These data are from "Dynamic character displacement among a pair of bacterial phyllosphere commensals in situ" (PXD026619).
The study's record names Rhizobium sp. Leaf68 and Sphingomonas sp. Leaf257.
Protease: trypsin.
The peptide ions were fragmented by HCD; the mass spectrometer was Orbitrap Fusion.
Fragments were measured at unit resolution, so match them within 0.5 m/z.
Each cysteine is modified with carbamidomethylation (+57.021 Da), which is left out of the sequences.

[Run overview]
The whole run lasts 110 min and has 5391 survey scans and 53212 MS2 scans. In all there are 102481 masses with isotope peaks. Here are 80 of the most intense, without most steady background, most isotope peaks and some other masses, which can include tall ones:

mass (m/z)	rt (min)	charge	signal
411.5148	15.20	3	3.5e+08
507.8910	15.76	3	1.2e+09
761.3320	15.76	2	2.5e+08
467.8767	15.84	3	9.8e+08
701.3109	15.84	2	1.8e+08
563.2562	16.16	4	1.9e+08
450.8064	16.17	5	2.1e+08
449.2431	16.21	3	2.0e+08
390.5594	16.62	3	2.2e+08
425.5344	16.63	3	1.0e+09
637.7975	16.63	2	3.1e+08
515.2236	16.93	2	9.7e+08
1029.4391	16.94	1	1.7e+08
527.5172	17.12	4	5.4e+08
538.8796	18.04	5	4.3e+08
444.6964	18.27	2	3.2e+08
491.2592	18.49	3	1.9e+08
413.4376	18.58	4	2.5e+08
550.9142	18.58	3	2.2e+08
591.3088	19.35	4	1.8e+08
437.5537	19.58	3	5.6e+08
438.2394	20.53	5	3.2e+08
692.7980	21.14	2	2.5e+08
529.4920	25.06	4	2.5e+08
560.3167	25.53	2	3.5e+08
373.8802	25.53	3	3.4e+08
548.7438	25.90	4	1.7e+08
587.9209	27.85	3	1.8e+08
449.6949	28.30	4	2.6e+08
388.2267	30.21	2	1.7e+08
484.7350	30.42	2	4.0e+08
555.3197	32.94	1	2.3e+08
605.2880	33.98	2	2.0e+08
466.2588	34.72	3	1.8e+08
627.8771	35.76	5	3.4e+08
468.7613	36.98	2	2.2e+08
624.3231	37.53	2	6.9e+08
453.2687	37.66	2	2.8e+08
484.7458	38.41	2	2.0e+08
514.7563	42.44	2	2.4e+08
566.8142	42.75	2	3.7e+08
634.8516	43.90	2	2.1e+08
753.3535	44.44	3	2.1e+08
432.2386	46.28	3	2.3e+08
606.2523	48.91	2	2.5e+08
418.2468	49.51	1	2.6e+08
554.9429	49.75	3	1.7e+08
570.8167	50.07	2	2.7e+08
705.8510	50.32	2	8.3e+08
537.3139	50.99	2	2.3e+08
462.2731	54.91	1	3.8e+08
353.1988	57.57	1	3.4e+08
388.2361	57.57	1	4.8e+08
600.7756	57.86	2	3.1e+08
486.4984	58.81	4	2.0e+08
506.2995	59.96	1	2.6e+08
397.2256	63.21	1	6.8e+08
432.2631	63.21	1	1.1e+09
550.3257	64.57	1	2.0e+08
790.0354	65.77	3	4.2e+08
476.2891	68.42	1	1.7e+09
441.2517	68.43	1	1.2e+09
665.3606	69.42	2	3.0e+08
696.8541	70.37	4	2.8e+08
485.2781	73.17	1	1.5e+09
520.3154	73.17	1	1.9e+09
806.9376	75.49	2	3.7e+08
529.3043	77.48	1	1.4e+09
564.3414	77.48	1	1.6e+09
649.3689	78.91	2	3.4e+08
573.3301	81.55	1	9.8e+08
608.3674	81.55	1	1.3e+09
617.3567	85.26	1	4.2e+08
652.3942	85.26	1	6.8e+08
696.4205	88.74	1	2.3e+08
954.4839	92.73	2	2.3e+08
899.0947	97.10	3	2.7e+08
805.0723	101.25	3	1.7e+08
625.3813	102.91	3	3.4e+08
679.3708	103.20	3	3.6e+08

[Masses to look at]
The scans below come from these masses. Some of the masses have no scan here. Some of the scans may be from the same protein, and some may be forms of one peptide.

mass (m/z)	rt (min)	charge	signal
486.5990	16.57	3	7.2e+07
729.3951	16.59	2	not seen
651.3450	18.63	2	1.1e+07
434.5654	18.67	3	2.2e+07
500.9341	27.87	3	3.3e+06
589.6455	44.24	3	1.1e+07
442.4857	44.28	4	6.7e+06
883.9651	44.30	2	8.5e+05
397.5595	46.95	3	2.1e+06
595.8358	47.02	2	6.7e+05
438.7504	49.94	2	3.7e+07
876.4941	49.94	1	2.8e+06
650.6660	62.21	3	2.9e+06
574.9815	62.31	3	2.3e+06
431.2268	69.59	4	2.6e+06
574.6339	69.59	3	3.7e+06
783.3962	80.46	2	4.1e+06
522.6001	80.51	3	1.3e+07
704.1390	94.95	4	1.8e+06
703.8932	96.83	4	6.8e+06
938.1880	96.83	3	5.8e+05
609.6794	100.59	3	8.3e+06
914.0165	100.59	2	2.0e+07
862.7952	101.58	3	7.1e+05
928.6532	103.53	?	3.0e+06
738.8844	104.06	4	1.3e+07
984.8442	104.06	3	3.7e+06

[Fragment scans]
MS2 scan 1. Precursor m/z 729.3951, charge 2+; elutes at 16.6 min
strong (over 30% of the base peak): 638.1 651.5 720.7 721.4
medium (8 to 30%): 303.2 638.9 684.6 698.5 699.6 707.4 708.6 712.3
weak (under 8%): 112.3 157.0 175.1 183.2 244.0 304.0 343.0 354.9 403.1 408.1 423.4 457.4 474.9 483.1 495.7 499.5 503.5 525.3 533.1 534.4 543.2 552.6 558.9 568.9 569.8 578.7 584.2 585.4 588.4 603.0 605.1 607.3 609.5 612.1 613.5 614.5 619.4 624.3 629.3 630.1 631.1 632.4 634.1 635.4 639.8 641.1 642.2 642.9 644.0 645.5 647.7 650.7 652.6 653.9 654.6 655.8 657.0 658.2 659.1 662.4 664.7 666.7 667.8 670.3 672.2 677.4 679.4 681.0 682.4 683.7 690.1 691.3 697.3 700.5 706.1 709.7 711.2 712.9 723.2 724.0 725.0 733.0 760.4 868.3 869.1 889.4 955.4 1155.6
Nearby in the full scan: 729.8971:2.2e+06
Proposed peptide: RAVLEETRAEQR
Conf.: 95%
Peaks accounted for: 720.7 p-H2O++ | 651.5 y11++ | 721.4 p-NH3++ | 303.2 y2+ | 698.5 b6+ | 175.1 y1+ | 889.4 y7+ | 423.4 b4-NH3+ | 955.4 b8+ | 760.4 y6+

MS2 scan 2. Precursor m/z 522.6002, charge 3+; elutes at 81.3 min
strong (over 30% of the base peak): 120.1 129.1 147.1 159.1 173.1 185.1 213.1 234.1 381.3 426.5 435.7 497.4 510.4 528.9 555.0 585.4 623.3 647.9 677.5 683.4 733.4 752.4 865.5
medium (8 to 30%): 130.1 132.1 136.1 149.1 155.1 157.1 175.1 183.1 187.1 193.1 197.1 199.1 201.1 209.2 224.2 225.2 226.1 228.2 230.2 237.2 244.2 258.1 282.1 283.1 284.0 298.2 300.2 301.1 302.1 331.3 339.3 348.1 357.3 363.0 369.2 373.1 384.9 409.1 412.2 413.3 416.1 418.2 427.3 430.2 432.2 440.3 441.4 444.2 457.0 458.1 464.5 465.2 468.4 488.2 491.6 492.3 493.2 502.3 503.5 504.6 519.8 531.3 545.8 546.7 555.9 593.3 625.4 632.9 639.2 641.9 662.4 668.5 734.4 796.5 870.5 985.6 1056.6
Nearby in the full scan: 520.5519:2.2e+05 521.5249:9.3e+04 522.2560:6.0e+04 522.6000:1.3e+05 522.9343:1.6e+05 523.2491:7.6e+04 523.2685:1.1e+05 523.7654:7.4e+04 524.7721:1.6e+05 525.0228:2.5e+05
Proposed peptide: EAAWDKLELEFSK
Conf.: 99%
Peaks accounted for: 159.1 imm(W) | 555.0 y9++ | 865.5 y7+ | 647.9 y10++ | 129.1 y1-H2O+ | 752.4 y6+ | 147.1 y1+ | 497.4 y8++ | 623.3 y5+ | 510.4 y4+ | 381.3 y3+ | 683.4 y11++ | 528.9 b9++ | 173.1 a2+ | 120.1 imm(F) | 234.1 y2+ | 244.2 a3+ | 183.1 b2-H2O+ | 1056.6 b9+ | 201.1 b2+ | 430.2 a4+ | 593.3 b10++

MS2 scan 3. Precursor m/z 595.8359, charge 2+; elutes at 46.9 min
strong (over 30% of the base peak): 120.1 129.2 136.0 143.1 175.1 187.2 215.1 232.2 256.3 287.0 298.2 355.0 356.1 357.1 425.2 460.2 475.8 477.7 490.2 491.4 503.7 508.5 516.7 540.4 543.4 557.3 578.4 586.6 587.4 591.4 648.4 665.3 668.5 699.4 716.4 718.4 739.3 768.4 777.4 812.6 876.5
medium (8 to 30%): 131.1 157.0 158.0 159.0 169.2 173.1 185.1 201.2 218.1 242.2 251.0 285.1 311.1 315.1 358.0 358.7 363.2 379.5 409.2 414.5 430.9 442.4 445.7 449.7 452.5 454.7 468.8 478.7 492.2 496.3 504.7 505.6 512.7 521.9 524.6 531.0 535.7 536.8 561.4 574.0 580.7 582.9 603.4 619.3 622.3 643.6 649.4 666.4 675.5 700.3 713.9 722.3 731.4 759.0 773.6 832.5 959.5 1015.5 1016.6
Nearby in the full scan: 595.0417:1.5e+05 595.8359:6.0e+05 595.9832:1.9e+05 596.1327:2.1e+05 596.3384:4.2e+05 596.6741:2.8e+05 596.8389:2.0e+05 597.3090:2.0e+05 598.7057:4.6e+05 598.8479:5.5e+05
Proposed peptide: SARVEGVIFGR
Conf.: 99%
Peaks accounted for: 175.1 y1+ | 648.4 y6+ | 591.4 y5+ | 120.1 imm(F) | 543.4 b5+ | 812.6 b8+ | 699.4 b7+ | 298.2 b3-NH3+ | 876.5 y8+ | 586.6 p-H2O++ | 777.4 y7+ | 232.2 y2+ | 131.1 a2+ | 315.1 b3+ | 959.5 b9+ | 1016.6 b10+ | 700.3 b7+ M+1 | 649.4 y6+ M+1

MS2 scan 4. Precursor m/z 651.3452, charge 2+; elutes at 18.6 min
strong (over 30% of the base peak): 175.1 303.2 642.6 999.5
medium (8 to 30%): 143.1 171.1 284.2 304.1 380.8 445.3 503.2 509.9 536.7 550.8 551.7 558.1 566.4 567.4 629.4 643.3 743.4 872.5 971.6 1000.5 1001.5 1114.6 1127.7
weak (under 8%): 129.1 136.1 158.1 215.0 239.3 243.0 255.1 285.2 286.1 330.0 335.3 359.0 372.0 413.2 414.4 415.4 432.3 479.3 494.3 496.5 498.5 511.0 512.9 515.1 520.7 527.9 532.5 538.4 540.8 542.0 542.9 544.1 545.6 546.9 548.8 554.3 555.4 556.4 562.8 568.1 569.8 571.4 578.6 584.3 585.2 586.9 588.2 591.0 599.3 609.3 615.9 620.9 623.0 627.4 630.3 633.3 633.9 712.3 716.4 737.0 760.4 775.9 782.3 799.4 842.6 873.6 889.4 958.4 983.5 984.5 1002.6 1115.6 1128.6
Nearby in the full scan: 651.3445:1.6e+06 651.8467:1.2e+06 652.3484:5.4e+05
Compared with scan 1, this peptide measures about 156.10 Da lighter. Shared peaks include that scan's y1+, y2+, y6+ and y7+. Shifted by that mass: that scan's b8+ to 799.4 (b7+ here).
Proposed peptide: AVLEETRAEQR
Conf.: 99%
Peaks accounted for: 303.2 y2+ | 999.5 b9+ | 642.6 p-H2O++ | 175.1 y1+ | 380.8 y6++ | 143.1 a2+ | 503.2 y4+ | 171.1 b2+ | 445.3 y7++ | 872.5 y7-NH3+ | 743.4 y6-NH3+ | 643.3 b6+ | 566.4 y9++ | 1114.6 y9-NH3+ | 1127.7 b10+ | 284.2 b3+ | 509.9 y8++ | 760.4 y6+ | 286.1 y2-NH3+ | 432.3 y3+ | 413.2 b4+ | 873.6 y7-NH3+ M+1 | 1128.6 b10+ M+1 | 889.4 y7+ | 799.4 b7+ | 158.1 y1-NH3+ | 782.3 b7-NH3+ | 1115.6 y9-NH3+ M+1

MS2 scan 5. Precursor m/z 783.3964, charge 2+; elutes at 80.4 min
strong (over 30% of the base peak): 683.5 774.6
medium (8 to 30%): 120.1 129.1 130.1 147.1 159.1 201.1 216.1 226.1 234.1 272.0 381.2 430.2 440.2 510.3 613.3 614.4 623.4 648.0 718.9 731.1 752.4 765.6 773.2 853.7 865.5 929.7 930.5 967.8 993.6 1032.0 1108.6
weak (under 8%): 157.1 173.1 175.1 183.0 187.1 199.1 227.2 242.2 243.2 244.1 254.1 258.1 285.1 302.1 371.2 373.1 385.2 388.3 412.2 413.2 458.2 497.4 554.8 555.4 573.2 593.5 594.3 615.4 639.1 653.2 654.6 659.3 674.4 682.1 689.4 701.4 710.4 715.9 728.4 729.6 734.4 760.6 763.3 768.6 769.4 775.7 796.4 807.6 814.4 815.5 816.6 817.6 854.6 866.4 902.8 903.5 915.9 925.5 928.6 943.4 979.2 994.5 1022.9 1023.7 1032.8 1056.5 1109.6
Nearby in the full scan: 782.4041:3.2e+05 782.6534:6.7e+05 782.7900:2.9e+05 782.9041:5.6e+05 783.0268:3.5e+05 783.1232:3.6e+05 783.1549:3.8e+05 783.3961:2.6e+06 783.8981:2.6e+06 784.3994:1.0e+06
The same neutral mass as scan 2, at another charge. Shared peaks include that scan's y2+, y3+, y4+, y5+, y6+, y7+, y10++ and y11++.
Proposed peptide: EAAWDKLELEFSK
Conf.: 99%
Peaks accounted for: 774.6 p-H2O++ | 683.5 y11++ | 129.1 y1-H2O+ | 865.5 y7+ | 648.0 y10++ | 234.1 y2+ | 1108.6 y9+ | 381.2 y3+ | 159.1 imm(W) | 623.4 y5+ | 993.6 y8+ | 147.1 y1+ | 718.9 y12++ | 752.4 y6+ | 272.0 b3+ | 120.1 imm(F) | 510.3 y4+ | 201.1 b2+ | 430.2 a4+ | 440.2 b4-H2O+ | 216.1 y2-H2O+ | 866.4 y7+ M+1 | 173.1 a2+ | 814.4 b7+ | 796.4 b7-H2O+ | 701.4 b6+ | 1109.6 y9+ M+1 | 244.1 a3+ | 183.0 b2-H2O+ | 994.5 y8+ M+1 | 458.2 b4+ | 943.4 b8+ | 925.5 b8-H2O+ | 573.2 b5+ | 254.1 b3-H2O+ | 734.4 y6-H2O+ | 1056.5 b9+

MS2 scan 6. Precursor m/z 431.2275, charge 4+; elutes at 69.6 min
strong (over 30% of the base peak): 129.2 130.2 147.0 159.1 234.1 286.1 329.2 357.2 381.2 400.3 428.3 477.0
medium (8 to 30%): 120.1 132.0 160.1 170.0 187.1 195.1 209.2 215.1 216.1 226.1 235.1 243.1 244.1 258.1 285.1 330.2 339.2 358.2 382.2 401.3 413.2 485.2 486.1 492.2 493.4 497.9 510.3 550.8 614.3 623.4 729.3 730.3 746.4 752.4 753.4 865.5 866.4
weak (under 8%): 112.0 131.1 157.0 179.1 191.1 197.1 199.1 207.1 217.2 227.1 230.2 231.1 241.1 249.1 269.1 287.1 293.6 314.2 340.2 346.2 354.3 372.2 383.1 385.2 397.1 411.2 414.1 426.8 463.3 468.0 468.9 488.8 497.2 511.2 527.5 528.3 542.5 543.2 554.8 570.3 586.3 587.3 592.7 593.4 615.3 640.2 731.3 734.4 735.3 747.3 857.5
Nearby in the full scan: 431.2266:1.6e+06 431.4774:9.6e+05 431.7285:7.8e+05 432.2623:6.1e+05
Compared with scan 2, the neutral mass is about 156.10 Da heavier. Recurring here: that scan's y1+, y2+, y3+, y4+, y5+, y6+, y7+ and y9++. Shifted by that mass: that scan's b2+ to 357.2 (b3+ here).
Proposed peptide: REAAWDKLELEFSK
Conf.: 99%
Peaks accounted for: 357.2 b3+ | 129.2 a1+ or y1-H2O+ | 159.1 imm(W) | 428.3 b4+ | 400.3 a4+ | 147.0 y1+ | 329.2 a3+ | 381.2 y3+ | 286.1 b2+ | 234.1 y2+ | 729.3 b6+ | 120.1 imm(F) | 358.2 b3+ M+1 | 550.8 b9++ | 614.3 b5+ | 492.2 y4-H2O+ | 216.1 y2-H2O+ | 752.4 y6+ | 510.3 y4+ | 865.5 y7+ | 730.3 b6+ M+1 | 382.2 y3+ M+1 | 623.4 y5+ | 339.2 b3-H2O+ | 258.1 a2+ | 753.4 y6+ M+1 | 615.3 b5+ M+1 | 554.8 y9++ | 734.4 y6-H2O+ | 411.2 b4-NH3+ | 269.1 b2-NH3+ | 857.5 b7+

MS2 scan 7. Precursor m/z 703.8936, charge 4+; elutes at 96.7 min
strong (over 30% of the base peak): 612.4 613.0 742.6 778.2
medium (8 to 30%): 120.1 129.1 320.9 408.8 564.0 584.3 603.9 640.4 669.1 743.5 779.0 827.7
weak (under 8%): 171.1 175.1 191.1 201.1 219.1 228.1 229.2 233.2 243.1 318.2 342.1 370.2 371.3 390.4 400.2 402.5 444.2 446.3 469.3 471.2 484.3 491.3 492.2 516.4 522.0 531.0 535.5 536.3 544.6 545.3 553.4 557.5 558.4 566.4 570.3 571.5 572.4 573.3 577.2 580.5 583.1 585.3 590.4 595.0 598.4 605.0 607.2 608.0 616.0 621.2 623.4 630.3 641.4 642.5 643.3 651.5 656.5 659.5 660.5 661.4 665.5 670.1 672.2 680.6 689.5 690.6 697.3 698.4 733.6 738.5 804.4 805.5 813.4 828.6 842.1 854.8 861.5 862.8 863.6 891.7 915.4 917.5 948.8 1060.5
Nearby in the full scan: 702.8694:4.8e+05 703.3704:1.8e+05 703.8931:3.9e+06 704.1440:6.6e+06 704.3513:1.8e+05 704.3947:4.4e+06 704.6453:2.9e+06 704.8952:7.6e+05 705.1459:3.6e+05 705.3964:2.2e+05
Proposed peptide: VKGGFTVDLNGAVAFLPGSQVDIRPVR
Conf.: 99%
Peaks accounted for: 612.4 y11++ | 778.2 y14++ | 742.6 y13++ | 669.1 y12++ | 827.7 y15++ | 640.4 y5+ | 320.9 y5++ | 564.0 y10++ | 120.1 imm(F) | 641.4 y5+ M+1 | 580.5 b12++ | 891.7 y17++ | 175.1 y1+ | 371.3 y3+ | 804.4 b8+ | 948.8 y18++ | 228.1 b2+ | 665.5 b14++ | 689.5 b7+ | 590.4 b6+ | 805.5 b8+ M+1 | 690.6 b7+ M+1

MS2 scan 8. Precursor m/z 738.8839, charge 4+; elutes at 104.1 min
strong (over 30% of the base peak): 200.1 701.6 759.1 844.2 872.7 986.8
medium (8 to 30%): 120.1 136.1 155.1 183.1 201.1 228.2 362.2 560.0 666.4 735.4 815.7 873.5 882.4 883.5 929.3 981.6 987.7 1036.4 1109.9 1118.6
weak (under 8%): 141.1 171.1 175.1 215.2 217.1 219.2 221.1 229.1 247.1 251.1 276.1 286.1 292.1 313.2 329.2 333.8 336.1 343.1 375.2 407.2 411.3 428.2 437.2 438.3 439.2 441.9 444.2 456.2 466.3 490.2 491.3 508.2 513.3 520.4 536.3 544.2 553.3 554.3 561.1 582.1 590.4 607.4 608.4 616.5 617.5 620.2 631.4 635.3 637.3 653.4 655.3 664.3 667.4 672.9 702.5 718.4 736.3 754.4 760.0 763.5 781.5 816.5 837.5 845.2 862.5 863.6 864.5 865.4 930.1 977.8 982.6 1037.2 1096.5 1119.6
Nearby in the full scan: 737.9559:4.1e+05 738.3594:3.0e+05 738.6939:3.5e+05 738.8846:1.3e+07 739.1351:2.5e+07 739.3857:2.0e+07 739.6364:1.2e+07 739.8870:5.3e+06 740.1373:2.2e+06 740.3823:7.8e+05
Proposed peptide: NITDYGAFVDLGGIDGLLHVTDLSYKR
Conf.: 99%
Peaks accounted for: 872.7 y16++ | 200.1 a2+ | 986.8 y18++ or b19++ | 844.2 y15++ | 701.6 y12++ | 759.1 y13++ | 929.3 y17++ | 120.1 imm(F) | 228.2 b2+ | 882.4 b8+ or y7+ | 1036.4 y19++ or b20++ | 735.4 b7+ | 666.4 y5+ | 560.0 y9++ | 981.6 y8+ | 1109.9 y20++ | 136.1 imm(Y) | 815.7 y14++ | 1118.6 y9+ | 736.3 b7+ M+1 | 982.6 y8+ M+1 | 175.1 y1+ | 553.3 y4+ | 718.4 b7-NH3+ | 329.2 b3+ | 781.5 y6+ | 444.2 b4+ | 667.4 y5+ M+1 | 607.4 b5+ | 1119.6 y9+ M+1 | 1096.5 b10+ | 536.3 y4-NH3+ | 763.5 y6-H2O+ | 664.3 b6+ | 466.3 y3+

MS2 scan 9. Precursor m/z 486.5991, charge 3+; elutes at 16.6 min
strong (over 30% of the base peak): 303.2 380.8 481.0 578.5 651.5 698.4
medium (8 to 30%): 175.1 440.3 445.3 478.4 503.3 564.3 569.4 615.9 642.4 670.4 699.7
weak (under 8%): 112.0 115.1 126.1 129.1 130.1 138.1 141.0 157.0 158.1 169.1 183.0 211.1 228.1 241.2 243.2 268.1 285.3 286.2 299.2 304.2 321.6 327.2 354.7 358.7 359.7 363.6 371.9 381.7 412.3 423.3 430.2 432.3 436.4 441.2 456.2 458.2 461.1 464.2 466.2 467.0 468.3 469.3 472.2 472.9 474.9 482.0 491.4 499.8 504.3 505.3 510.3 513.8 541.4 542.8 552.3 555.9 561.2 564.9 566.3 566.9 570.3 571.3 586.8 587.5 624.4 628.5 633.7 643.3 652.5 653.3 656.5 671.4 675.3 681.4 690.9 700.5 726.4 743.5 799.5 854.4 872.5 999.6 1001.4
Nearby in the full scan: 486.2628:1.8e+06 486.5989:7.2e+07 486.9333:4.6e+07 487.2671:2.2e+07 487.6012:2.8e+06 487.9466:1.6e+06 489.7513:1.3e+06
Same neutral mass as scan 1, in a different charge state and at about the same time. Shared peaks include scan 1's b6+, y1+, y2+ and y11++.
Proposed peptide: RAVLEETRAEQR
Conf.: 99%
Peaks accounted for: 380.8 y6++ | 578.5 b10++ | 481.0 p-H2O+++ | 698.4 b6+ | 303.2 y2+ | 651.5 y11++ | 569.4 b5+ | 642.4 b11++ or y5-NH3+ | 445.3 y7++ | 670.4 a6+ | 615.9 y10++ | 175.1 y1+ | 478.4 b8++ | 503.3 y4+ | 440.3 b4+ | 327.2 b3+ | 570.3 b5+ M+1 | 513.8 b9++ | 552.3 b5-NH3+ | 286.2 y2-NH3+ | 681.4 b6-NH3+ | 158.1 y1-NH3+ | 541.4 a5+ | 432.3 y3+ | 423.3 b4-NH3+ | 566.3 y9++ | 504.3 y4+ M+1 | 441.2 b4+ M+1

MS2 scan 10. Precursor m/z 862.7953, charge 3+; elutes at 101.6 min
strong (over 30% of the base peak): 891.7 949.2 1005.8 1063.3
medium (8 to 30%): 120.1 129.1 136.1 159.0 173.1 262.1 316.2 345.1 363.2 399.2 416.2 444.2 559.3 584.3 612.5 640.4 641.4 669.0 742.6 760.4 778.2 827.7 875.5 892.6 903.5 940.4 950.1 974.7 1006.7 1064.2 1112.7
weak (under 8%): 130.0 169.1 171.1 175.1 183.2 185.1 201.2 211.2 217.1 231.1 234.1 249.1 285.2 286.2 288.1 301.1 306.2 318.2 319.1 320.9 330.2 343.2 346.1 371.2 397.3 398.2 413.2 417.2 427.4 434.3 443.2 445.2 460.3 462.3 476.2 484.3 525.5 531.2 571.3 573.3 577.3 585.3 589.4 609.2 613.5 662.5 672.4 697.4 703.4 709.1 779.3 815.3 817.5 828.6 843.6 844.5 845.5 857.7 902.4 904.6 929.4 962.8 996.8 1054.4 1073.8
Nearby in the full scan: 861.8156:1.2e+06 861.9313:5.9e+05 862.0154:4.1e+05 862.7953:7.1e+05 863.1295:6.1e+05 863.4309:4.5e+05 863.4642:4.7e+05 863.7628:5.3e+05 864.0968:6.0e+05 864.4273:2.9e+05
Relative to scan 7, this peptide measures about 226.18 Da lighter. Recurring here: scan 7's y5+, y11++, y12++, y13++, y14++, y15++, y17++ and y18++.
Proposed peptide: GGFTVDLN(+0.98)GAVAFLPGSQVDIRPVR
Conf.: 90%
Peaks accounted for: 949.2 y18++ | 1063.3 y20++ | 891.7 y17++ | 1005.8 y19++ | 120.1 imm(F) | 612.5 y11++ | 345.1 b4-H2O+ | 778.2 y14++ | 640.4 y5+ | 827.7 y15++ | 444.2 b5-H2O+ | 363.2 b4+ | 559.3 b6-H2O+ | 262.1 b3+ | 641.4 y5+ M+1 | 1112.7 y21++ | 742.6 y13++ | 669.0 y12++ | 672.4 b7-H2O+ | 577.3 b6+ | 371.2 y3+ | 175.1 y1+ | 462.3 b5+ | 445.2 b5-H2O+ M+1 | 234.1 a3+

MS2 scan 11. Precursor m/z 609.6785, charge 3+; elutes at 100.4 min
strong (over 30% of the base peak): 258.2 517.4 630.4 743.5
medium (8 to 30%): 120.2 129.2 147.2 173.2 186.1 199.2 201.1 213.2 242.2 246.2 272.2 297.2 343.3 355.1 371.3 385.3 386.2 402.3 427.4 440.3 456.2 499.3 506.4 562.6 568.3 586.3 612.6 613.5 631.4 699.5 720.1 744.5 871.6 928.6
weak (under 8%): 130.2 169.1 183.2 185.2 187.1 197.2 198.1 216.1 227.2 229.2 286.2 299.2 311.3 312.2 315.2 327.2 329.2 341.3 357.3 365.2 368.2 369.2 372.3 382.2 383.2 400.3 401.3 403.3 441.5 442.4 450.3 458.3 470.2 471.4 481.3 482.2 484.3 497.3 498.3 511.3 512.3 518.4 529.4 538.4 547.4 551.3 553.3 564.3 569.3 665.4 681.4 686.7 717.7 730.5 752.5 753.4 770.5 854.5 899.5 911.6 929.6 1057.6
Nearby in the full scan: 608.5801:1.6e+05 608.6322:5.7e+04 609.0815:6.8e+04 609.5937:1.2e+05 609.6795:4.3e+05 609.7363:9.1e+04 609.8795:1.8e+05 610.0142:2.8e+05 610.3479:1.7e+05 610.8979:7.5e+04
Proposed peptide: SGLIQSLAEGQIIDGVVK
Conf.: 99%
Peaks accounted for: 630.4 y6+ | 743.5 y7+ | 517.4 y5+ | 258.2 b3+ | 402.3 y4+ | 371.3 b4+ | 928.6 y9+ | 631.4 y6+ M+1 | 186.1 b4++ | 246.2 y2+ | 129.2 y1-H2O+ | 147.2 y1+ | 499.3 b5+ | 744.5 y7+ M+1 | 586.3 b6+ | 343.3 a4+ | 385.3 y4-NH3+ | 173.2 y3++ | 612.6 y12-H2O++ | 568.3 b6-H2O+ | 720.1 y14-H2O++ | 699.5 b7+ | 871.6 y8+ | 681.4 b7-H2O+ | 1057.6 y10+ | 518.4 y5+ M+1 | 770.5 b8+ | 752.5 b8-H2O+ | 929.6 y9+ M+1 | 327.2 y3-H2O+ | 854.5 y8-NH3+ | 529.4 y10++ | 481.3 b5-H2O+ | 229.2 y2-NH3+ | 403.3 y4+ M+1 | 450.3 b9++ | 899.5 b9+

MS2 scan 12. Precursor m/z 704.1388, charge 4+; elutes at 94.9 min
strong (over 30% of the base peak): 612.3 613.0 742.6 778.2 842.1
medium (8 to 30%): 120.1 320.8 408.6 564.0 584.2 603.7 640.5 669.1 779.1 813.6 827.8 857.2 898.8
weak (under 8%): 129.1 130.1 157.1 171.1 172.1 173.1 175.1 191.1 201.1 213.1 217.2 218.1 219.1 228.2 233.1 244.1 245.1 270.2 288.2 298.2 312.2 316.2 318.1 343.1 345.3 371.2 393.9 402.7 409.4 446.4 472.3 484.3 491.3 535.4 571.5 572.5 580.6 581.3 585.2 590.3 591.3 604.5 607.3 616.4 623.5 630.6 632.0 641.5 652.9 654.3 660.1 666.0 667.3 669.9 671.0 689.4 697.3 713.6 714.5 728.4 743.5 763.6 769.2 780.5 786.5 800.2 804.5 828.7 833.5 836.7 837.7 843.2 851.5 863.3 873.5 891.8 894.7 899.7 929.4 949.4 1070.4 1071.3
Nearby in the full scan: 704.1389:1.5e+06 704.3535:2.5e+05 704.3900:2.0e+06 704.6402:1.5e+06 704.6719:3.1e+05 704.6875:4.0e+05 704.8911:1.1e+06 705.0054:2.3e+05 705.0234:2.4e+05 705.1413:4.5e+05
Compared with scan 7, this peptide measures about 0.98 Da heavier. The peaks in common include scan 7's y5+, y5++, y10++, y11++, y12++, y13++, y14++ and y15++.
Proposed peptide: VKGGFTVDLN(+0.98)GAVAFLPGSQVDIRPVR
Conf.: 80%
Lower-ranked matches: something unlisted, 20%
Peaks accounted for: 612.3 y11++ | 778.2 y14++ | 742.6 y13++ | 669.1 y12++ | 640.5 y5+ | 827.8 y15++ | 320.8 y5++ | 857.2 y25-H2O+++ or y25-NH3+++ | 564.0 y10++ | 120.1 imm(F) | 641.5 y5+ M+1 | 804.5 b8+ | 689.4 b7+ | 371.2 y3+ | 175.1 y1+ | 228.2 b2+ | 590.3 b6+

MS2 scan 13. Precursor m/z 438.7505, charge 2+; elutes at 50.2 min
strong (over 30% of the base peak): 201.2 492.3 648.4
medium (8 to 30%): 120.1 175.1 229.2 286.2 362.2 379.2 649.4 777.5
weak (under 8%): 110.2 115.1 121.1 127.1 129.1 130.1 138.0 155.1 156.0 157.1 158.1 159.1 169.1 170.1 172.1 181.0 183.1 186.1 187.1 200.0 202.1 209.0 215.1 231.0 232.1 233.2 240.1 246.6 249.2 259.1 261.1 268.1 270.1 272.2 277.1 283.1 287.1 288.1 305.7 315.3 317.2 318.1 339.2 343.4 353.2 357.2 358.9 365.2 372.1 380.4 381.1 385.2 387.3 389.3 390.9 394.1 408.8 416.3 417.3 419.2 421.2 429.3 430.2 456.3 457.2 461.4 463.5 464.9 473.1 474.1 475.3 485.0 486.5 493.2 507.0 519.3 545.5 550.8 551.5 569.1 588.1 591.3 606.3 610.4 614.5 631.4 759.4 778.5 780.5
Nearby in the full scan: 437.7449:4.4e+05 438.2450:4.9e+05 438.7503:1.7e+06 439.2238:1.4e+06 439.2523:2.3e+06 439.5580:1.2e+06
Relative to scan 3, the neutral mass is about 314.17 Da lighter. The peaks in common include scan 3's y1+, y2+, y5+, y6+ and y7+. Shifted by that mass: that scan's b5+ to 229.2 (b2+ here).
Proposed peptide: VEGVIFGR
Conf.: 99%
Peaks accounted for: 648.4 y6+ | 201.2 a2+ | 492.3 y4+ | 229.2 b2+ | 120.1 imm(F) | 379.2 y3+ | 777.5 y7+ | 286.2 b3+ | 175.1 y1+ | 362.2 y3-NH3+ | 649.4 y6+ M+1 | 232.1 y2+ | 493.2 y4+ M+1 | 158.1 y1-NH3+ | 591.3 y5+ | 215.1 y2-NH3+ | 759.4 y7-H2O+ | 475.3 y4-NH3+ | 778.5 y7+ M+1 | 380.4 y3+ M+1

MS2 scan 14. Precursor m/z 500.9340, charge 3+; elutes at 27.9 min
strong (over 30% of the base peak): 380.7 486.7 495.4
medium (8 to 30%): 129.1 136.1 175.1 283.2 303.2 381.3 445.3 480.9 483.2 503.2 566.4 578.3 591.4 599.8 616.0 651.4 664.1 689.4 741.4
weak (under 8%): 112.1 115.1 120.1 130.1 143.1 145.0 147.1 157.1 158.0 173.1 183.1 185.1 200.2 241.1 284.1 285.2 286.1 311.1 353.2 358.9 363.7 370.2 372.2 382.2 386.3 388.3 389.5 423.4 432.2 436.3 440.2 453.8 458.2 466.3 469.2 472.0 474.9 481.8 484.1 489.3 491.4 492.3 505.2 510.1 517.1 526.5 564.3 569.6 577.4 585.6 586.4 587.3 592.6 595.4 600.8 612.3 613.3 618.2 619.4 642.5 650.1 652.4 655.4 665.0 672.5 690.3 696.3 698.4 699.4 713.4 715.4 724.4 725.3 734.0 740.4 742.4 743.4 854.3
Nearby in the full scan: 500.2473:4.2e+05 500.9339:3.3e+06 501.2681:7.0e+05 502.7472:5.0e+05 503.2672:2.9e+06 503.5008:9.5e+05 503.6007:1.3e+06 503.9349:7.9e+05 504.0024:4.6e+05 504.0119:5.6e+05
Compared with scan 1, this peptide measures about 43.00 Da heavier. Shared peaks include that scan's y1+, y2+ and y11++. Shifted by that mass: that scan's b6+ to 741.4.
Proposed peptide: (+43.01)-RAVLEETRAEQR
Conf.: 85%
Lower-ranked matches: something unlisted, 15%
Peaks accounted for: 380.7 y6++ | 303.2 y2+ | 599.8 b10++ | 651.4 y11++ | 445.3 y7++ | 741.4 b6+ | 136.1 b2++ | 175.1 y1+ | 664.1 b11++ | 566.4 y9++ | 616.0 y10++ | 483.2 b4+ | 503.2 y4+ | 612.3 b5+ | 370.2 b3+ | 200.2 b1+ | 613.3 b5+ M+1 | 432.2 y3+ | 484.1 b4+ M+1

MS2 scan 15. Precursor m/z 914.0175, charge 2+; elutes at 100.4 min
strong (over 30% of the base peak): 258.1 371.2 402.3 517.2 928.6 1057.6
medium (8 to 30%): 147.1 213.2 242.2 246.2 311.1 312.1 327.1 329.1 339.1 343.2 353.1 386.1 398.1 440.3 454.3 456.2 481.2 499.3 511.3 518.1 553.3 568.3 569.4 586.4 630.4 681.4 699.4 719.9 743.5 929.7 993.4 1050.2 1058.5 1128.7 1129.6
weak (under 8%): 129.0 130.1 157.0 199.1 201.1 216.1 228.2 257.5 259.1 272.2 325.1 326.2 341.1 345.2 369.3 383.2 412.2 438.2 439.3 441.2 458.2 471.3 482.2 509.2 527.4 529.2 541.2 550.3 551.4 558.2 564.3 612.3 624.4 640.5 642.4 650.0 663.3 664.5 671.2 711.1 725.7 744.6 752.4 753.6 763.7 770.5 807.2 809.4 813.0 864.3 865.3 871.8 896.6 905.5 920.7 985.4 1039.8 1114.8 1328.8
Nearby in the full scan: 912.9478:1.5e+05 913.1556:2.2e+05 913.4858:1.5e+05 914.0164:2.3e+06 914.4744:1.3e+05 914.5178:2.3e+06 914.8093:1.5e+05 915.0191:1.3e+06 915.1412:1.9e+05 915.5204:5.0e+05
The same neutral mass as scan 11, at another charge and at about the same time. The peaks in common include that scan's y1+, y2+, y4+, y5+, y6+, y7+, y9+ and y10+.
Proposed peptide: SGLIQSLAEGQIIDGVVK
Conf.: 99%
Peaks accounted for: 258.1 b3+ | 928.6 y9+ | 517.2 y5+ | 402.3 y4+ | 371.2 b4+ | 1057.6 y10+ | 343.2 a4+ | 1128.7 y11+ | 246.2 y2+ | 719.9 y14-H2O++ | 630.4 y6+ | 743.5 y7+ | 586.4 b6+ | 568.3 b6-H2O+ | 499.3 b5+ | 1058.5 y10+ M+1 | 929.7 y9+ M+1 | 1129.6 y11+ M+1 | 699.4 b7+ | 147.1 y1+ | 481.2 b5-H2O+ | 518.1 y5+ M+1 | 681.4 b7-H2O+ | 353.1 b4-H2O+ | 129.0 y1-H2O+ | 752.4 b8-H2O+ | 770.5 b8+ | 228.2 y2-H2O+ | 345.2 y3+ | 471.3 a5+ | 1328.8 y13+ | 744.6 y7+ M+1

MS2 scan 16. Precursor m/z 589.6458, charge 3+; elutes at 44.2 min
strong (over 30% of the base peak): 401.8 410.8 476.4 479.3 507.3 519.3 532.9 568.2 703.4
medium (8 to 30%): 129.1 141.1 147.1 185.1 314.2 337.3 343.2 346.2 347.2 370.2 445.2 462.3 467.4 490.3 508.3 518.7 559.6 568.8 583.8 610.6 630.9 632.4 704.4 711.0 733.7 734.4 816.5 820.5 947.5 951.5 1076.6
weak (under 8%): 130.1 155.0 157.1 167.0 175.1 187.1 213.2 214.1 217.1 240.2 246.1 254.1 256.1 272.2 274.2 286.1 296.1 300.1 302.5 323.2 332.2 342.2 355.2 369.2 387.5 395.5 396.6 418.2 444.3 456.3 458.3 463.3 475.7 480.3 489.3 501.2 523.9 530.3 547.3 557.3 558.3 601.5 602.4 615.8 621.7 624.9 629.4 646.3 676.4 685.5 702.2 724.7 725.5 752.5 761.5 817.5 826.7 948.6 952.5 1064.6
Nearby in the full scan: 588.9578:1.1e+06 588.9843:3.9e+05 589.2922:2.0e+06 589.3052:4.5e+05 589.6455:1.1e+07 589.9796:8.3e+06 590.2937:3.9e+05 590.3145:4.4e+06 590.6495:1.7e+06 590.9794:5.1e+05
Proposed peptide: RVNHPSEMIAIGDTVK
Conf.: 99%
Peaks accounted for: 507.3 b4+ | 410.8 b7++ | 476.4 b8++ | 703.4 y7+ | 479.3 a4+ | 532.9 b9++ | 519.3 y5+ | 568.2 b10++ | 632.4 y6+ | 346.2 b6++ | 816.5 y8+ | 462.3 y4+ | 583.8 p-H2O+++ | 947.5 y9+ | 630.9 y12++ | 445.2 y4-NH3+ | 147.1 y1+ | 347.2 y3+ | 508.3 b4+ M+1 | 820.5 b7+ | 951.5 b8+ | 704.4 y7+ M+1 | 1076.6 y10+ | 490.3 b4-NH3+ | 711.0 b13++ | 129.1 a1+ or y1-H2O+ | 467.4 b8-H2O++ | 370.2 b3+ | 761.5 b14++ | 342.2 a3+ | 624.9 b11++ | 817.5 y8+ M+1 | 948.6 y9+ M+1 | 246.1 y2+ | 256.1 b2+ | 444.3 y4-H2O+ | 463.3 y4+ M+1 | 685.5 y7-H2O+ | 1064.6 b9+ | 952.5 b8+ M+1

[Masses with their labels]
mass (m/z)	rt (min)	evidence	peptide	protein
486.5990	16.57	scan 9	RAVLEETRAEQR	rpsA
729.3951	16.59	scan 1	RAVLEETRAEQR	rpsA
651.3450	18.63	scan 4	AVLEETRAEQR	rpsA
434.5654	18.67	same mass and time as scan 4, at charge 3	AVLEETRAEQR	rpsA
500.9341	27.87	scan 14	(+43.01)-RAVLEETRAEQR	rpsA
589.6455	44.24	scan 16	RVNHPSEMIAIGDTVK	rpsA
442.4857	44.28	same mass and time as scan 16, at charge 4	RVNHPSEMIAIGDTVK	rpsA
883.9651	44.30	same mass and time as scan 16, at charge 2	RVNHPSEMIAIGDTVK	rpsA
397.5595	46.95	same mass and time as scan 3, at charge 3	SARVEGVIFGR	rpsA
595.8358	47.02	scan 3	SARVEGVIFGR	rpsA
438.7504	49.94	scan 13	VEGVIFGR	rpsA
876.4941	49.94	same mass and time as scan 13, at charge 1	VEGVIFGR	rpsA
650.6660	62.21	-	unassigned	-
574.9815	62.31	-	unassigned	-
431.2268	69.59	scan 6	REAAWDKLELEFSK	rpsA
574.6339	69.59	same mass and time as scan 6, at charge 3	REAAWDKLELEFSK	rpsA
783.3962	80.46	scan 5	EAAWDKLELEFSK	rpsA
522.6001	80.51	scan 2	EAAWDKLELEFSK	rpsA
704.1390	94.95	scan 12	VKGGFTVDLN(+0.98)GAVAFLPGSQVDIRPVR (uncertain)	rpsA, if the peptide is right
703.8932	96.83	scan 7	VKGGFTVDLNGAVAFLPGSQVDIRPVR	rpsA
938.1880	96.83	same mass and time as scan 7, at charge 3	VKGGFTVDLNGAVAFLPGSQVDIRPVR	rpsA
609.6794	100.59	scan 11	SGLIQSLAEGQIIDGVVK	rpsA
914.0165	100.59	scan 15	SGLIQSLAEGQIIDGVVK	rpsA
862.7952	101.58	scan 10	GGFTVDLN(+0.98)GAVAFLPGSQVDIRPVR	rpsA
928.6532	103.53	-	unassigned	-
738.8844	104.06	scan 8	NITDYGAFVDLGGIDGLLHVTDLSYKR	rpsA
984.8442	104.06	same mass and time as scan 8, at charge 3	NITDYGAFVDLGGIDGLLHVTDLSYKR	rpsA

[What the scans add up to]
- Scans 1, 2, 3, 4, 5, 6, 7, 8, 9, 10, 11, 13, 14, 15 and 16: 11 peptides of 30S ribosomal protein S1 (rpsA, A0A147J5T8, Sphingomonas sanguinis). These scans cover residues 98-149 and 178-249 of its 569 residues. Scan 12 may belong here too.